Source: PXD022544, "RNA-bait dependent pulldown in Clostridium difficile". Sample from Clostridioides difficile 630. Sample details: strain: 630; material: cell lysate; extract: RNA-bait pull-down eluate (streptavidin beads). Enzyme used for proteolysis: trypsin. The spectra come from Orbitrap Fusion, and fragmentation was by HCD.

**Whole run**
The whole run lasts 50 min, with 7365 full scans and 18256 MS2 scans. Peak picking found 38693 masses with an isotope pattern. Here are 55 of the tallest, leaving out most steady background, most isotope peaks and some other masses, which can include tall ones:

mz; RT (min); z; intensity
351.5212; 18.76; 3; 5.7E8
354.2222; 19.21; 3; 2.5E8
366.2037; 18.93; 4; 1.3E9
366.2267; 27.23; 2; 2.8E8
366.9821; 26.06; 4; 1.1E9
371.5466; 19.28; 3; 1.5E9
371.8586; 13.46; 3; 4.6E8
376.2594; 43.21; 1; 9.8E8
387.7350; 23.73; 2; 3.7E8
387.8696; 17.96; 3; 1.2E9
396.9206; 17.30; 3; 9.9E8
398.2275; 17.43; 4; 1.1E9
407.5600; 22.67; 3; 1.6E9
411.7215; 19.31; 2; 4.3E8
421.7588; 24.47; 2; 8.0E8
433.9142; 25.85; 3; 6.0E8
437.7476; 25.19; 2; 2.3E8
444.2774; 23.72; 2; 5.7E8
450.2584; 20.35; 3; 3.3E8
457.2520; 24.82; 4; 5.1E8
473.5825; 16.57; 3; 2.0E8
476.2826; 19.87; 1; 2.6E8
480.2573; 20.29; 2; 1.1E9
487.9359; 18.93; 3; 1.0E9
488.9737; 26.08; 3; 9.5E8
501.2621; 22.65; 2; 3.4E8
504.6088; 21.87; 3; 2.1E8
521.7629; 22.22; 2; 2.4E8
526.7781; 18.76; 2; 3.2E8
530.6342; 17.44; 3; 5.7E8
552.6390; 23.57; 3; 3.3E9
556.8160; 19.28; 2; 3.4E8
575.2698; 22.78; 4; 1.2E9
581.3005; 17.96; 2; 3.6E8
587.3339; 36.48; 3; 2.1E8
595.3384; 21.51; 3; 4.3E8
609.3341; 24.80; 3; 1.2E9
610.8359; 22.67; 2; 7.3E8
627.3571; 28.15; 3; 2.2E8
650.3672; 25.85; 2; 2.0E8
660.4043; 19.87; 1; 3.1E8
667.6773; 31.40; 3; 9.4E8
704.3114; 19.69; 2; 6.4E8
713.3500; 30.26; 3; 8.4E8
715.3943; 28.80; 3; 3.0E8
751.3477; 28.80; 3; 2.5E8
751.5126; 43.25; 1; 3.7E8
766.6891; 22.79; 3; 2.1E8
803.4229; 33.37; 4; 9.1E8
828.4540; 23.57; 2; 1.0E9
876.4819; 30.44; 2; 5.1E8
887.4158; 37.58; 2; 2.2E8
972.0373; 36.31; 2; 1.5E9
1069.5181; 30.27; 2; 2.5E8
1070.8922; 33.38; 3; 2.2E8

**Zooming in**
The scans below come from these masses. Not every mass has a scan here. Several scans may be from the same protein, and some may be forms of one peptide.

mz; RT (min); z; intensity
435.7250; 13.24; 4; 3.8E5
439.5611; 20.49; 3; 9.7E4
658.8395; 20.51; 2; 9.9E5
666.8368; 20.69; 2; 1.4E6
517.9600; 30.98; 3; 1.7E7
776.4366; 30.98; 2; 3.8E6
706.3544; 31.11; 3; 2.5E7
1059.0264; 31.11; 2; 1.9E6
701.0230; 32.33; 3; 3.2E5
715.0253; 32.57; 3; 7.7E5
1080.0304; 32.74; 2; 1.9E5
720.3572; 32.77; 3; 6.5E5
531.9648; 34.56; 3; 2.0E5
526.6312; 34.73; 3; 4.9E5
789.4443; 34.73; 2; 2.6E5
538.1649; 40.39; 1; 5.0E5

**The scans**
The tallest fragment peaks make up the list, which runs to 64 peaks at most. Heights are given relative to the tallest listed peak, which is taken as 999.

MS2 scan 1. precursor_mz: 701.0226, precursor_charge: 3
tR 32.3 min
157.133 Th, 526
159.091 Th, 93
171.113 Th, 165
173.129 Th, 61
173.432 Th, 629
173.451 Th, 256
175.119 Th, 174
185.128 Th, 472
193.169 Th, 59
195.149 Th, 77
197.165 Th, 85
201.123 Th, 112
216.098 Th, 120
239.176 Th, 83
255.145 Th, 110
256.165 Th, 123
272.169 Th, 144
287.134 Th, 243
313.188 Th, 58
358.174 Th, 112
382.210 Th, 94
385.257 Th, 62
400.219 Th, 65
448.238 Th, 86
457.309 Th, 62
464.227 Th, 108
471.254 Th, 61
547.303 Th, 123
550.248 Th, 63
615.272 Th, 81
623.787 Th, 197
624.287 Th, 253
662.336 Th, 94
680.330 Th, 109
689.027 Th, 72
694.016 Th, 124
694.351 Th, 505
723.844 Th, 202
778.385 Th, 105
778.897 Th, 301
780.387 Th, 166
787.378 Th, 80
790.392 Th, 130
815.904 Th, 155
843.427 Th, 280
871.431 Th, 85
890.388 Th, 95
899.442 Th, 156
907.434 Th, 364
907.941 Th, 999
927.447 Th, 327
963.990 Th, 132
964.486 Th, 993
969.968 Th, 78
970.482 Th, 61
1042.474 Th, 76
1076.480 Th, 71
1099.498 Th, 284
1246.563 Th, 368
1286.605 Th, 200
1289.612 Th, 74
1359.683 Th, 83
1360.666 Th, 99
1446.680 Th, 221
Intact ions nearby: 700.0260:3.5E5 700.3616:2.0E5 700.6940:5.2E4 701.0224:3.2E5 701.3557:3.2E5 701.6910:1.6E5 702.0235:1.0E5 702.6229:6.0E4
Sequences that fit:
1. ALASQALSIFGDHQDVMAAR (0.99)
From: Pyruvate:ferredoxin oxidoreductase (pfo, Q183B6)
Fragment ions:
157.133: a2
175.119: y1
185.128: b2
256.165: b3
287.134: ASQ internal
313.188: QAL internal
358.174: ASQA internal
400.219: LASQ internal
448.238: y4
464.227: y8^2
471.254: b5
547.303: y5
550.248: y10^2
615.272: y11-NH3^2
623.787: y11^2
624.287: y11^2 isotope
662.336: y6
680.330: y12^2
723.844: y13^2
780.387: y14^2
790.392: y7
815.904: y15^2
871.431: y16-NH3^2
927.447: y8
1042.474: y9
1099.498: y10
1246.563: y11
1446.680: y13

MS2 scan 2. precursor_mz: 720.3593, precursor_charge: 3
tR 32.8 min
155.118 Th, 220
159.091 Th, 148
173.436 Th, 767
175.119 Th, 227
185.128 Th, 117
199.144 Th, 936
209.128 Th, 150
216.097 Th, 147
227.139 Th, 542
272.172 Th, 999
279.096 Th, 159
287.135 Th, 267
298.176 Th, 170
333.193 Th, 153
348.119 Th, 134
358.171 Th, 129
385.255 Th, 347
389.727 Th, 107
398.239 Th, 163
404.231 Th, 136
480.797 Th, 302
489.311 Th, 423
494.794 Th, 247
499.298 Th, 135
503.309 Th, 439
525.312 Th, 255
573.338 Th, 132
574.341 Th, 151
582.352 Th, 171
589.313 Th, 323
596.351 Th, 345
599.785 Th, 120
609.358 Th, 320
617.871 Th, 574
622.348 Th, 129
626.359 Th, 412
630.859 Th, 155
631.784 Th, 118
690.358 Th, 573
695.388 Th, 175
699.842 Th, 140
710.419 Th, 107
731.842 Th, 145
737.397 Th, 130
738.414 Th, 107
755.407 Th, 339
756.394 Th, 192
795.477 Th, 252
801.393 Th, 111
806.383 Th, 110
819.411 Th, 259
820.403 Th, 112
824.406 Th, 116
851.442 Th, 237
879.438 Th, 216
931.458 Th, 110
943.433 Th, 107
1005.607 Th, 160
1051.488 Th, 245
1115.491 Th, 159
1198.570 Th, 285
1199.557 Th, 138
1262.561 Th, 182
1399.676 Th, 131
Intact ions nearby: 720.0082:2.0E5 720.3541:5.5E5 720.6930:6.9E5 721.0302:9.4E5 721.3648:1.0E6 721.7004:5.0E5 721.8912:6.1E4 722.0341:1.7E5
Sequences that fit:
1. (ac)-ALASQALSIFGDHQDVM(ox)AAR (0.35)
From: Pyruvate:ferredoxin oxidoreductase (pfo, Q183B6), if the peptide is right
Fragment ions:
175.119: y1
199.144: a2
209.128: b2-H2O
227.139: b2
298.176: b3
499.298: y5-CH4SO
599.785: y11-CH4SO^2
631.784: y11^2
699.842: y13-CH4SO^2
731.842: y13^2
806.383: y7
879.438: y8-CH4SO
1051.488: y10-CH4SO
1115.491: y10
1262.561: y11

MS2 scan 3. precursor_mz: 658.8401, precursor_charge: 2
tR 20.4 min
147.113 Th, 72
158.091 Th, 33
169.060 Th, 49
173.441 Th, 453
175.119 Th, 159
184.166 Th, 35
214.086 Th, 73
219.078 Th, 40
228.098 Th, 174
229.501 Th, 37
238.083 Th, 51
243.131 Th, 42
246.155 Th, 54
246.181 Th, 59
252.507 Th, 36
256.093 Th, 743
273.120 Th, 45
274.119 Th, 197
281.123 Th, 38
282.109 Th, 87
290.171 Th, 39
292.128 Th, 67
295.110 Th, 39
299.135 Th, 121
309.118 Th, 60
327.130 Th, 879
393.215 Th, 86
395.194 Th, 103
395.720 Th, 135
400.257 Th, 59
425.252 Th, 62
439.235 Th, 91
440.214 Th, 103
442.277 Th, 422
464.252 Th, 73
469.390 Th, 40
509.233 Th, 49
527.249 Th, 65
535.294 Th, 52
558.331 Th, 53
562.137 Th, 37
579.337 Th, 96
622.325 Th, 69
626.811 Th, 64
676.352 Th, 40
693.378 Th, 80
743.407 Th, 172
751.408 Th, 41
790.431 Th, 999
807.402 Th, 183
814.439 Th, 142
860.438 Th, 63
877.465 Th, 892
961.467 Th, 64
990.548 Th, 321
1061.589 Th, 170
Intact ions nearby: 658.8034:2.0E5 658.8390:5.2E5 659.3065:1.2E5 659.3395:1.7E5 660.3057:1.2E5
Sequences that fit:
1. (+26)-DNALSPNHPVAR (0.85)
From: Pyruvate:ferredoxin oxidoreductase (pfo, Q183B6)
Fragment ions:
158.091: y1-NH3
175.119: y1
228.098: a2
238.083: b2-H2O
246.155: y2
256.093: b2
299.135: a3
309.118: b3-H2O
327.130: b3
395.720: y7^2
425.252: y4-NH3
439.235: y8^2
440.214: b4
442.277: y4
509.233: b5-H2O
527.249: b5
579.337: y5
676.352: y6-NH3
693.378: y6
790.431: y7
860.438: y8-NH3
877.465: y8
990.548: y9
1061.589: y10

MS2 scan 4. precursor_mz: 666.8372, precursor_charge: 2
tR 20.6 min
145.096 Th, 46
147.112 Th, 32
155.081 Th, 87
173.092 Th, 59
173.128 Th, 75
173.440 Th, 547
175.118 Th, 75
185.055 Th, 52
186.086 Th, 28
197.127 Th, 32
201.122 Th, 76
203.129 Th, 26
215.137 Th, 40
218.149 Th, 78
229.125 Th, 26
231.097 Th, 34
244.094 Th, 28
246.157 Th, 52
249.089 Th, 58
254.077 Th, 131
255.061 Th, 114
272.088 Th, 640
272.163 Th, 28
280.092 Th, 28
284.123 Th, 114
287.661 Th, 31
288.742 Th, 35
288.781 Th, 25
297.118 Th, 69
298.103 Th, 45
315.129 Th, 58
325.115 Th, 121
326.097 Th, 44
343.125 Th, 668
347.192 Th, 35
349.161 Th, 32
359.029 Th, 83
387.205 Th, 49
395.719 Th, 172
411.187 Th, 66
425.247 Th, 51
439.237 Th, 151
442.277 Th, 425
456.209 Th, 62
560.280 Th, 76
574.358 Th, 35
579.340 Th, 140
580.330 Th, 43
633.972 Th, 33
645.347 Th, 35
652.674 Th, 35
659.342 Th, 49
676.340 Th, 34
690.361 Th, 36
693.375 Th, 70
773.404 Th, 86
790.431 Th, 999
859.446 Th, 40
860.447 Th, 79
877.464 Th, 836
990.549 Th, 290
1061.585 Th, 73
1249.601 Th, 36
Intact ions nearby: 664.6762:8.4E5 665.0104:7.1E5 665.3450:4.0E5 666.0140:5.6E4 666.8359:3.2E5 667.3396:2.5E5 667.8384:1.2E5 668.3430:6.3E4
Against scan 3, this peptide measures about 15.99 Da heavier. The peaks in common include scan 3's y5, y6, y7, y7^2, y8, y8^2, y9 and y10. Shifted by that mass: scan 3's b2 to 272.088, b3 to 343.125, b4 to 456.209.
Sequences that fit:
1. (ac)-DNALSPNHPVAR (0.75)
From: Pyruvate:ferredoxin oxidoreductase (pfo, Q183B6), if the peptide is right
Fragment ions:
173.128: LS-CO internal
175.118: y1
186.086: NA internal
197.127: PV internal
201.122: LS internal
244.094: a2
246.157: y2
254.077: b2-H2O
255.061: b2-NH3
272.088: b2
272.163: ALS internal
315.129: a3
325.115: b3-H2O
326.097: b3-NH3
343.125: b3
347.192: y6^2
349.161: PNH internal
387.205: y7-NH3^2
395.719: y7^2
425.247: y4-NH3
439.237: y8^2
442.277: y4
456.209: b4
579.340: y5
693.375: y6
773.404: y7-NH3
790.431: y7
859.446: y8-H2O
877.464: y8
990.549: y9
1061.585: y10

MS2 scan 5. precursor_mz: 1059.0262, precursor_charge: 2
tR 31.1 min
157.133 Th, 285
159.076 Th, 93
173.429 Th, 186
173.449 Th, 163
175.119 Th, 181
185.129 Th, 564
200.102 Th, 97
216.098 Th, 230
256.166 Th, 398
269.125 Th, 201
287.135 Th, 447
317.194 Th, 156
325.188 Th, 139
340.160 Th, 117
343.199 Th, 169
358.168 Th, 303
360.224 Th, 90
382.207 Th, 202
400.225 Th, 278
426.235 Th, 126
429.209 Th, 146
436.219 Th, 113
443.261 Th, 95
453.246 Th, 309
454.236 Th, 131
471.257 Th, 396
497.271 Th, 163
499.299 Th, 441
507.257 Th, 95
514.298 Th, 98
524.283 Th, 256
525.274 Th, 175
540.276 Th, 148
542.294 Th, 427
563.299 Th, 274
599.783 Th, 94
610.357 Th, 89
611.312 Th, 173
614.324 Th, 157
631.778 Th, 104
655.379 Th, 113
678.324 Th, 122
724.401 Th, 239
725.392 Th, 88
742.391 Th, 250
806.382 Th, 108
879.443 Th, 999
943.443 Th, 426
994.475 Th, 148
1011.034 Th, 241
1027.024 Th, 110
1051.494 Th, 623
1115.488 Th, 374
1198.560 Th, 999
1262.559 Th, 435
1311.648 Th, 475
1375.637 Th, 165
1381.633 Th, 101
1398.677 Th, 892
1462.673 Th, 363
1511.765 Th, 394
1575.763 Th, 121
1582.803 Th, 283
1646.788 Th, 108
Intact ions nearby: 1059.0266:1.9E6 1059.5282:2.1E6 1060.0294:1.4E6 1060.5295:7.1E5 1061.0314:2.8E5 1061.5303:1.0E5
Compared with scan 1, the neutral mass is about 15.99 Da heavier. The peaks in common include scan 1's b2, b3, b5 and y1. Moved by the same mass: scan 1's y5 to 563.299, y6 to 678.324, y7 to 806.382, y8 to 943.443, y10 to 1115.488.
Sequences that fit:
1. ALASQALSIFGDHQDVM(ox)AAR (0.99)
From: Pyruvate:ferredoxin oxidoreductase (pfo, Q183B6)
Fragment ions:
157.133: a2
159.076: AS internal
175.119: y1
185.129: b2
200.102: QA internal
216.098: SQ internal
256.166: b3
269.125: ASQ-H2O internal
287.135: ASQ internal
317.194: y3
325.188: b4-H2O
343.199: b4
443.261: a5
453.246: b5-H2O
454.236: b5-NH3
471.257: b5
499.299: y5-CH4SO
514.298: a6
524.283: b6-H2O
525.274: b6-NH3
542.294: b6
563.299: y5
599.783: y11-CH4SO^2
614.324: y6-CH4SO
631.778: y11^2
655.379: b7
678.324: y6
724.401: b8-H2O
725.392: b8-NH3
806.382: y7
879.443: y8-CH4SO
943.443: y8
994.475: y9-CH4SO
1027.024: parent-CH4SO^2
1051.494: y10-CH4SO
1115.488: y10
1198.560: y11-CH4SO
1262.559: y11
1311.648: y12-CH4SO
1375.637: y12
1398.677: y13-CH4SO
1462.673: y13
1511.765: y14-CH4SO
1575.763: y14
1582.803: y15-CH4SO
1646.788: y15

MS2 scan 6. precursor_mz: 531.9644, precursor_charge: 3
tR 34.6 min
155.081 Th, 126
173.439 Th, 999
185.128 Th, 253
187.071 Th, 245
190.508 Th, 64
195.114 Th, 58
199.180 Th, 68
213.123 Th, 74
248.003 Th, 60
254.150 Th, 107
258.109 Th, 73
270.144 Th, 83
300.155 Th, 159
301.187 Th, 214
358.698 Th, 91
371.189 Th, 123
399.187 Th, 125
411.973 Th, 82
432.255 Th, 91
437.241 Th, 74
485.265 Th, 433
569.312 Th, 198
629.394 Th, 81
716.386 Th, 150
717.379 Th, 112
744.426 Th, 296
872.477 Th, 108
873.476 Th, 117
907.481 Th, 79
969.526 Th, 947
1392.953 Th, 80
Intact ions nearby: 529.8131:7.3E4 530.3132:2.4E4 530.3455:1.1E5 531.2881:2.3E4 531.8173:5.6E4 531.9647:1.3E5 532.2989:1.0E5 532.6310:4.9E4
Sequences that fit:
1. (ac)-VAGELLPGVFHVSAR (0.85)
From: Pyruvate:ferredoxin oxidoreductase (pfo, Q183B6)
Fragment ions:
155.081: PG internal
185.128: a2
187.071: GE internal
195.114: b2-H2O
213.123: b2
254.150: PGV internal
258.109: AGE internal
270.144: b3
300.155: GEL internal
358.698: y6^2
371.189: a4
399.187: b4
432.255: y4
485.265: y9^2
569.312: y5
716.386: y6
872.477: y8
873.476: y8 isotope
969.526: y9

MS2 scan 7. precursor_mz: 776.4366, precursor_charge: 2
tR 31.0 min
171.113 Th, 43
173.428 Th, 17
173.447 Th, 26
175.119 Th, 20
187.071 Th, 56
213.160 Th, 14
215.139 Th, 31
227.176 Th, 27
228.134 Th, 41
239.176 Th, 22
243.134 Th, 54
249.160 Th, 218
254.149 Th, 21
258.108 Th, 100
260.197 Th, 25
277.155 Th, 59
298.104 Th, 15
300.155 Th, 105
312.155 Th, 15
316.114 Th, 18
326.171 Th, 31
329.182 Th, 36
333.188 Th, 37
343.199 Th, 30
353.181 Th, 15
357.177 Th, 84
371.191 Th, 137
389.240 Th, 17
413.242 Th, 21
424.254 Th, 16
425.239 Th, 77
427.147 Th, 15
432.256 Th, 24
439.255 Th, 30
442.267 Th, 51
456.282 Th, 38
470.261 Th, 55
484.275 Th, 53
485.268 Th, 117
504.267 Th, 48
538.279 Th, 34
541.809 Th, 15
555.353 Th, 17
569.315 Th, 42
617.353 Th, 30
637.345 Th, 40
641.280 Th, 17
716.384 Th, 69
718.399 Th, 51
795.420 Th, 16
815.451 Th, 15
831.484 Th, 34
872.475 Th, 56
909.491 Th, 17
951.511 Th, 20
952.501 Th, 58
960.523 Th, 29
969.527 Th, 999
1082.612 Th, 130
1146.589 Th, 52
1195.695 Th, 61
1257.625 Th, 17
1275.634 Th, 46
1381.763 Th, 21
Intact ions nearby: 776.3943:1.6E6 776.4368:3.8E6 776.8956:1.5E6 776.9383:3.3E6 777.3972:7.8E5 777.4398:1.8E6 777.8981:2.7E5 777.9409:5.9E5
Against scan 6, this peptide measures about 42.01 Da lighter. Recurring here: scan 6's y4, y5, y6, y8, y9 and y9^2. Shifted by that mass: that scan's b2 to 171.113, b3 to 228.134, b4 to 357.177.
Sequences that fit:
1. VAGELLPGVFHVSAR (0.99)
From: Pyruvate:ferredoxin oxidoreductase (pfo, Q183B6)
Fragment ions:
171.113: b2
175.119: y1
187.071: GE internal
215.139: EL-CO internal
227.176: LL internal
228.134: b3
243.134: EL internal
254.149: PGV internal
258.108: AGE internal
300.155: GEL internal
329.182: a4
333.188: y3
357.177: b4
371.191: AGEL internal
413.242: GELL internal
432.256: y4
442.267: a5
470.261: b5
485.268: y9^2
538.279: PGVFH internal
541.809: y10^2
569.315: y5
637.345: PGVFHV internal
716.384: y6
815.451: y7
872.475: y8
951.511: y9-H2O
952.501: y9-NH3
969.527: y9
1082.612: y10
1195.695: y11
1381.763: y13
Probably mixed in: YLEGEELTIDELK (2+, m/z 776.39): y2 260.197, b2 277.155, y3 389.240, y4 504.267, y5 617.353, y6 718.399, y7 831.484, y8 960.523, y10 1146.589, y11 1275.634

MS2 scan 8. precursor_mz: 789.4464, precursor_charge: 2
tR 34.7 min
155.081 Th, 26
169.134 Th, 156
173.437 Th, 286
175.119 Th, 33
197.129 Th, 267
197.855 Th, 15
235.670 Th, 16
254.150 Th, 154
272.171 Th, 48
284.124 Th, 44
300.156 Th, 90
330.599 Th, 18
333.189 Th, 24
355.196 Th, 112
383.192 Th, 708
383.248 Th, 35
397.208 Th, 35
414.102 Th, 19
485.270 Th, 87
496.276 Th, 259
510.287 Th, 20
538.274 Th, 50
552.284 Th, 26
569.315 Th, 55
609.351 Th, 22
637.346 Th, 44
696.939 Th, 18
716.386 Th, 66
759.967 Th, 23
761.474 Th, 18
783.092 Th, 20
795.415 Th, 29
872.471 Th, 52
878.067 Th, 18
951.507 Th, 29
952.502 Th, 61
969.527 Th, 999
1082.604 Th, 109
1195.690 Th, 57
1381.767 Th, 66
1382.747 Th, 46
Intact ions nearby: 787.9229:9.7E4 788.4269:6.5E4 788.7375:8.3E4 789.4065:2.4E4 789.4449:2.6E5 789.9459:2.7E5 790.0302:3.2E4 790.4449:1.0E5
Relative to scan 7, this peptide measures about 26.02 Da heavier. Recurring here: scan 7's y5, y6, y8, y9, y9^2, y10, y11 and y13. Shifted by that mass: scan 7's b2 to 197.129, b3 to 254.150, b4 to 383.192, b5 to 496.276.
Sequences that fit:
1. (+26)-VAGELLPGVFHVSAR (0.90)
From: Pyruvate:ferredoxin oxidoreductase (pfo, Q183B6)
Fragment ions:
155.081: PG internal
169.134: a2
175.119: y1
197.129: b2
254.150: b3
300.156: GEL internal
333.189: y3
355.196: a4
383.192: b4
485.270: y9^2
496.276: b5
538.274: PGVFH internal
552.284: y5-NH3
569.315: y5
609.351: b6
637.346: PGVFHV internal
716.386: y6
872.471: y8
951.507: y9-H2O
952.502: y9-NH3
969.527: y9
1082.604: y10
1195.690: y11
1381.767: y13

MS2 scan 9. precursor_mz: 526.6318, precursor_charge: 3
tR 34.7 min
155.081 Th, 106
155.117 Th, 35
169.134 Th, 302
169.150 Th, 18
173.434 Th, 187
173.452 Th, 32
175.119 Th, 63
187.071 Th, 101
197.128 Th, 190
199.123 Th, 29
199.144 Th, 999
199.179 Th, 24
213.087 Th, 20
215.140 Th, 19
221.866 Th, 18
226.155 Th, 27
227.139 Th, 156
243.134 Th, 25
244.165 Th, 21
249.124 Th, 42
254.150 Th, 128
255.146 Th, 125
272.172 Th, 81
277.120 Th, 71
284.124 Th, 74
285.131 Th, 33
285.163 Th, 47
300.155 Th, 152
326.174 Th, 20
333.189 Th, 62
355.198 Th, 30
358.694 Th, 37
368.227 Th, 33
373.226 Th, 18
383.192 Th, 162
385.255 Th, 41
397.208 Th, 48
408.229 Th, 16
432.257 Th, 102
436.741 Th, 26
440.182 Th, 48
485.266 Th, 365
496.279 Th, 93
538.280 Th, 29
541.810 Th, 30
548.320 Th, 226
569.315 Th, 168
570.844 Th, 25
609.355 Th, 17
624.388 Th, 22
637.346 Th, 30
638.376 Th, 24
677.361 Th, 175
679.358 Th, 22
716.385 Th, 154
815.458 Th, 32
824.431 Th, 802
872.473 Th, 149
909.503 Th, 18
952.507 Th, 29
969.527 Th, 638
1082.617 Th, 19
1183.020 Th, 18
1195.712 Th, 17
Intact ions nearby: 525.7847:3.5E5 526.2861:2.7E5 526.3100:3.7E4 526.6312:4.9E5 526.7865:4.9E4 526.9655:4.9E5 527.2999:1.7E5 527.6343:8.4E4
Same neutral mass as scan 8, in a different charge state and at about the same time. Recurring here: scan 8's y3, y5, y6, y8, y9, y9^2, y10 and y11.
Sequences that fit:
1. (+26)-VAGELLPGVFHVSAR (0.85)
From: Pyruvate:ferredoxin oxidoreductase (pfo, Q183B6)
Fragment ions:
155.081: PG internal
169.134: a2
175.119: y1
187.071: GE internal
197.128: b2
215.140: EL-CO internal
226.155: a3
243.134: EL internal
254.150: b3
285.163: y5^2
300.155: GEL internal
333.189: y3
355.198: a4
358.694: y6^2
383.192: b4
408.229: y7^2
432.257: y4
436.741: y8^2
485.266: y9^2
496.279: b5
538.280: PGVFH internal
541.810: y10^2
569.315: y5
609.355: b6
637.346: PGVFHV internal
716.385: y6
815.458: y7
872.473: y8
952.507: y9-NH3
969.527: y9
1082.617: y10
1195.712: y11

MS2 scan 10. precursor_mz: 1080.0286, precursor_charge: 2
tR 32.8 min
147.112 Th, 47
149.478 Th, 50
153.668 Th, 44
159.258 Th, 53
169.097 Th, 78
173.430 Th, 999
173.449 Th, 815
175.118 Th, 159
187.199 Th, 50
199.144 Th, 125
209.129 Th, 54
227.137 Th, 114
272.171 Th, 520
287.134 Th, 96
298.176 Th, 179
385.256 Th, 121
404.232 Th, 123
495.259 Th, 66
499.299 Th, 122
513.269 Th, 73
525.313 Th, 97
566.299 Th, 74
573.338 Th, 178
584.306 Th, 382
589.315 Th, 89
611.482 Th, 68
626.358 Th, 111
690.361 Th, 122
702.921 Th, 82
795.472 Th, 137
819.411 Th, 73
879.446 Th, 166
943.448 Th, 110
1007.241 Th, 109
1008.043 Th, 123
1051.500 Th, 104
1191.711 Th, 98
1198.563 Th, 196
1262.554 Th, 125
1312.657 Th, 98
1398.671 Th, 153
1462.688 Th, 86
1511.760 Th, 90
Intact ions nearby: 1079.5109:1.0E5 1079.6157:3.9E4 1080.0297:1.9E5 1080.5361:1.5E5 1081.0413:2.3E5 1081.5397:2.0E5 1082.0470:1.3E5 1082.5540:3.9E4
Sequences that fit:
1. (ac)-ALASQALSIFGDHQDVM(ox)AAR (0.35)
From: Pyruvate:ferredoxin oxidoreductase (pfo, Q183B6), if the peptide is right
Fragment ions:
175.118: y1
199.144: a2
209.129: b2-H2O
227.137: b2
287.134: ASQ internal
298.176: b3
495.259: b5-H2O
499.299: y5-CH4SO
513.269: b5
566.299: b6-H2O
584.306: b6
879.446: y8-CH4SO
943.448: y8
1051.500: y10-CH4SO
1198.563: y11-CH4SO
1262.554: y11
1398.671: y13-CH4SO
1462.688: y13
1511.760: y14-CH4SO

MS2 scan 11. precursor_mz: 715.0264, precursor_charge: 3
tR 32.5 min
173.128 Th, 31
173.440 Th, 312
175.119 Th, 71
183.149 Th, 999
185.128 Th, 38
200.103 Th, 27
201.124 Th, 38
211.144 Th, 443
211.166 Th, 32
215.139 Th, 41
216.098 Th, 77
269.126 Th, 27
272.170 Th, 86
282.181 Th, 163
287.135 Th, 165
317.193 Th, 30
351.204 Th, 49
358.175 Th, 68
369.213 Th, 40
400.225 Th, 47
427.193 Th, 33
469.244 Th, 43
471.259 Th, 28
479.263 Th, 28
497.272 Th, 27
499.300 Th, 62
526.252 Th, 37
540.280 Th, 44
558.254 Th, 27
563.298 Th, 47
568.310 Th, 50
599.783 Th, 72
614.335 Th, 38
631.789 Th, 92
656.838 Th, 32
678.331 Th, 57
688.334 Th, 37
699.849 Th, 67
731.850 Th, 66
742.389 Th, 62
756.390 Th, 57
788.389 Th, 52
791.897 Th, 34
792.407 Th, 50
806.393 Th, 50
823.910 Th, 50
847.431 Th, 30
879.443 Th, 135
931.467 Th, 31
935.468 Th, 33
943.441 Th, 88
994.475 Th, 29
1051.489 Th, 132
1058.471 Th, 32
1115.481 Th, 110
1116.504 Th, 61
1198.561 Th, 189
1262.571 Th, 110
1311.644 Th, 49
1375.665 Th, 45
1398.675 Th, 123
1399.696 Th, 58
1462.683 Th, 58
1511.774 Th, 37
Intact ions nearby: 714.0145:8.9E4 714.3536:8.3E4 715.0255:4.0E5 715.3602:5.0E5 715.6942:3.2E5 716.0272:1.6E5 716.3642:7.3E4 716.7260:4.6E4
Compared with scan 5, the neutral mass is about 26.02 Da heavier. Shared peaks include that scan's y6, y7, y8, y10, y11, y11^2, y12 and y13. Shifted by that mass: that scan's b2 to 211.144, b3 to 282.181, b4 to 369.213, b5 to 497.272, b6 to 568.310.
Sequences that fit:
1. (+26)-ALASQALSIFGDHQDVM(ox)AAR (0.85)
From: Pyruvate:ferredoxin oxidoreductase (pfo, Q183B6)
Fragment ions:
173.128: LS-CO internal
175.119: y1
183.149: a2
185.128: LA internal
200.103: QA internal
201.124: LS internal
211.144: b2
216.098: SQ internal
269.126: ASQ-H2O internal
282.181: b3
287.135: ASQ internal
317.193: y3
351.204: b4-H2O
358.175: ASQA internal
369.213: b4
479.263: b5-H2O
497.272: b5
499.300: y5-CH4SO
526.252: y10-CH4SO^2
558.254: y10^2
563.298: y5
568.310: b6
599.783: y11-CH4SO^2
631.789: y11^2
678.331: y6
688.334: y12^2
699.849: y13-CH4SO^2
731.850: y13^2
742.389: y7-CH4SO
756.390: y14-CH4SO^2
788.389: y14^2
806.393: y7
823.910: y15^2
879.443: y8-CH4SO
943.441: y8
994.475: y9-CH4SO
1051.489: y10-CH4SO
1058.471: y9
1115.481: y10
1198.561: y11-CH4SO
1262.571: y11
1311.644: y12-CH4SO
1375.665: y12
1398.675: y13-CH4SO
1462.683: y13
1511.774: y14-CH4SO

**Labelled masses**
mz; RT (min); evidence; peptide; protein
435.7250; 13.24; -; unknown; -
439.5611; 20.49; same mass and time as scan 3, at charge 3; (+26)-DNALSPNHPVAR; pfo
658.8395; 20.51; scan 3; (+26)-DNALSPNHPVAR; pfo
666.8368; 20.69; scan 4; (ac)-DNALSPNHPVAR (uncertain); pfo, if the peptide is right
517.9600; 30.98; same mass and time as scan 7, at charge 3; VAGELLPGVFHVSAR; pfo
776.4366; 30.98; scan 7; VAGELLPGVFHVSAR; pfo
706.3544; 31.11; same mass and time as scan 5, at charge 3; ALASQALSIFGDHQDVM(ox)AAR; pfo
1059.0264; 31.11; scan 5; ALASQALSIFGDHQDVM(ox)AAR; pfo
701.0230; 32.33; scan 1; ALASQALSIFGDHQDVMAAR; pfo
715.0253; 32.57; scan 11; (+26)-ALASQALSIFGDHQDVM(ox)AAR; pfo
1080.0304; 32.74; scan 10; (ac)-ALASQALSIFGDHQDVM(ox)AAR (only a guess); pfo, if the peptide is right
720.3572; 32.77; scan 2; (ac)-ALASQALSIFGDHQDVM(ox)AAR (only a guess); pfo, if the peptide is right
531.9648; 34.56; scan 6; (ac)-VAGELLPGVFHVSAR; pfo
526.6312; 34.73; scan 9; (+26)-VAGELLPGVFHVSAR; pfo
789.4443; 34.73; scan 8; (+26)-VAGELLPGVFHVSAR; pfo
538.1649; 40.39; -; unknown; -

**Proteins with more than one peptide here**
- Scans 1, 3, 5, 6, 7, 8, 9 and 11: 3 peptides of Pyruvate:ferredoxin oxidoreductase (pfo, Q183B6). These scans cover residues 100-134 and 205-216 of its 1179 residues. Scans 2, 4 and 10 may belong here too.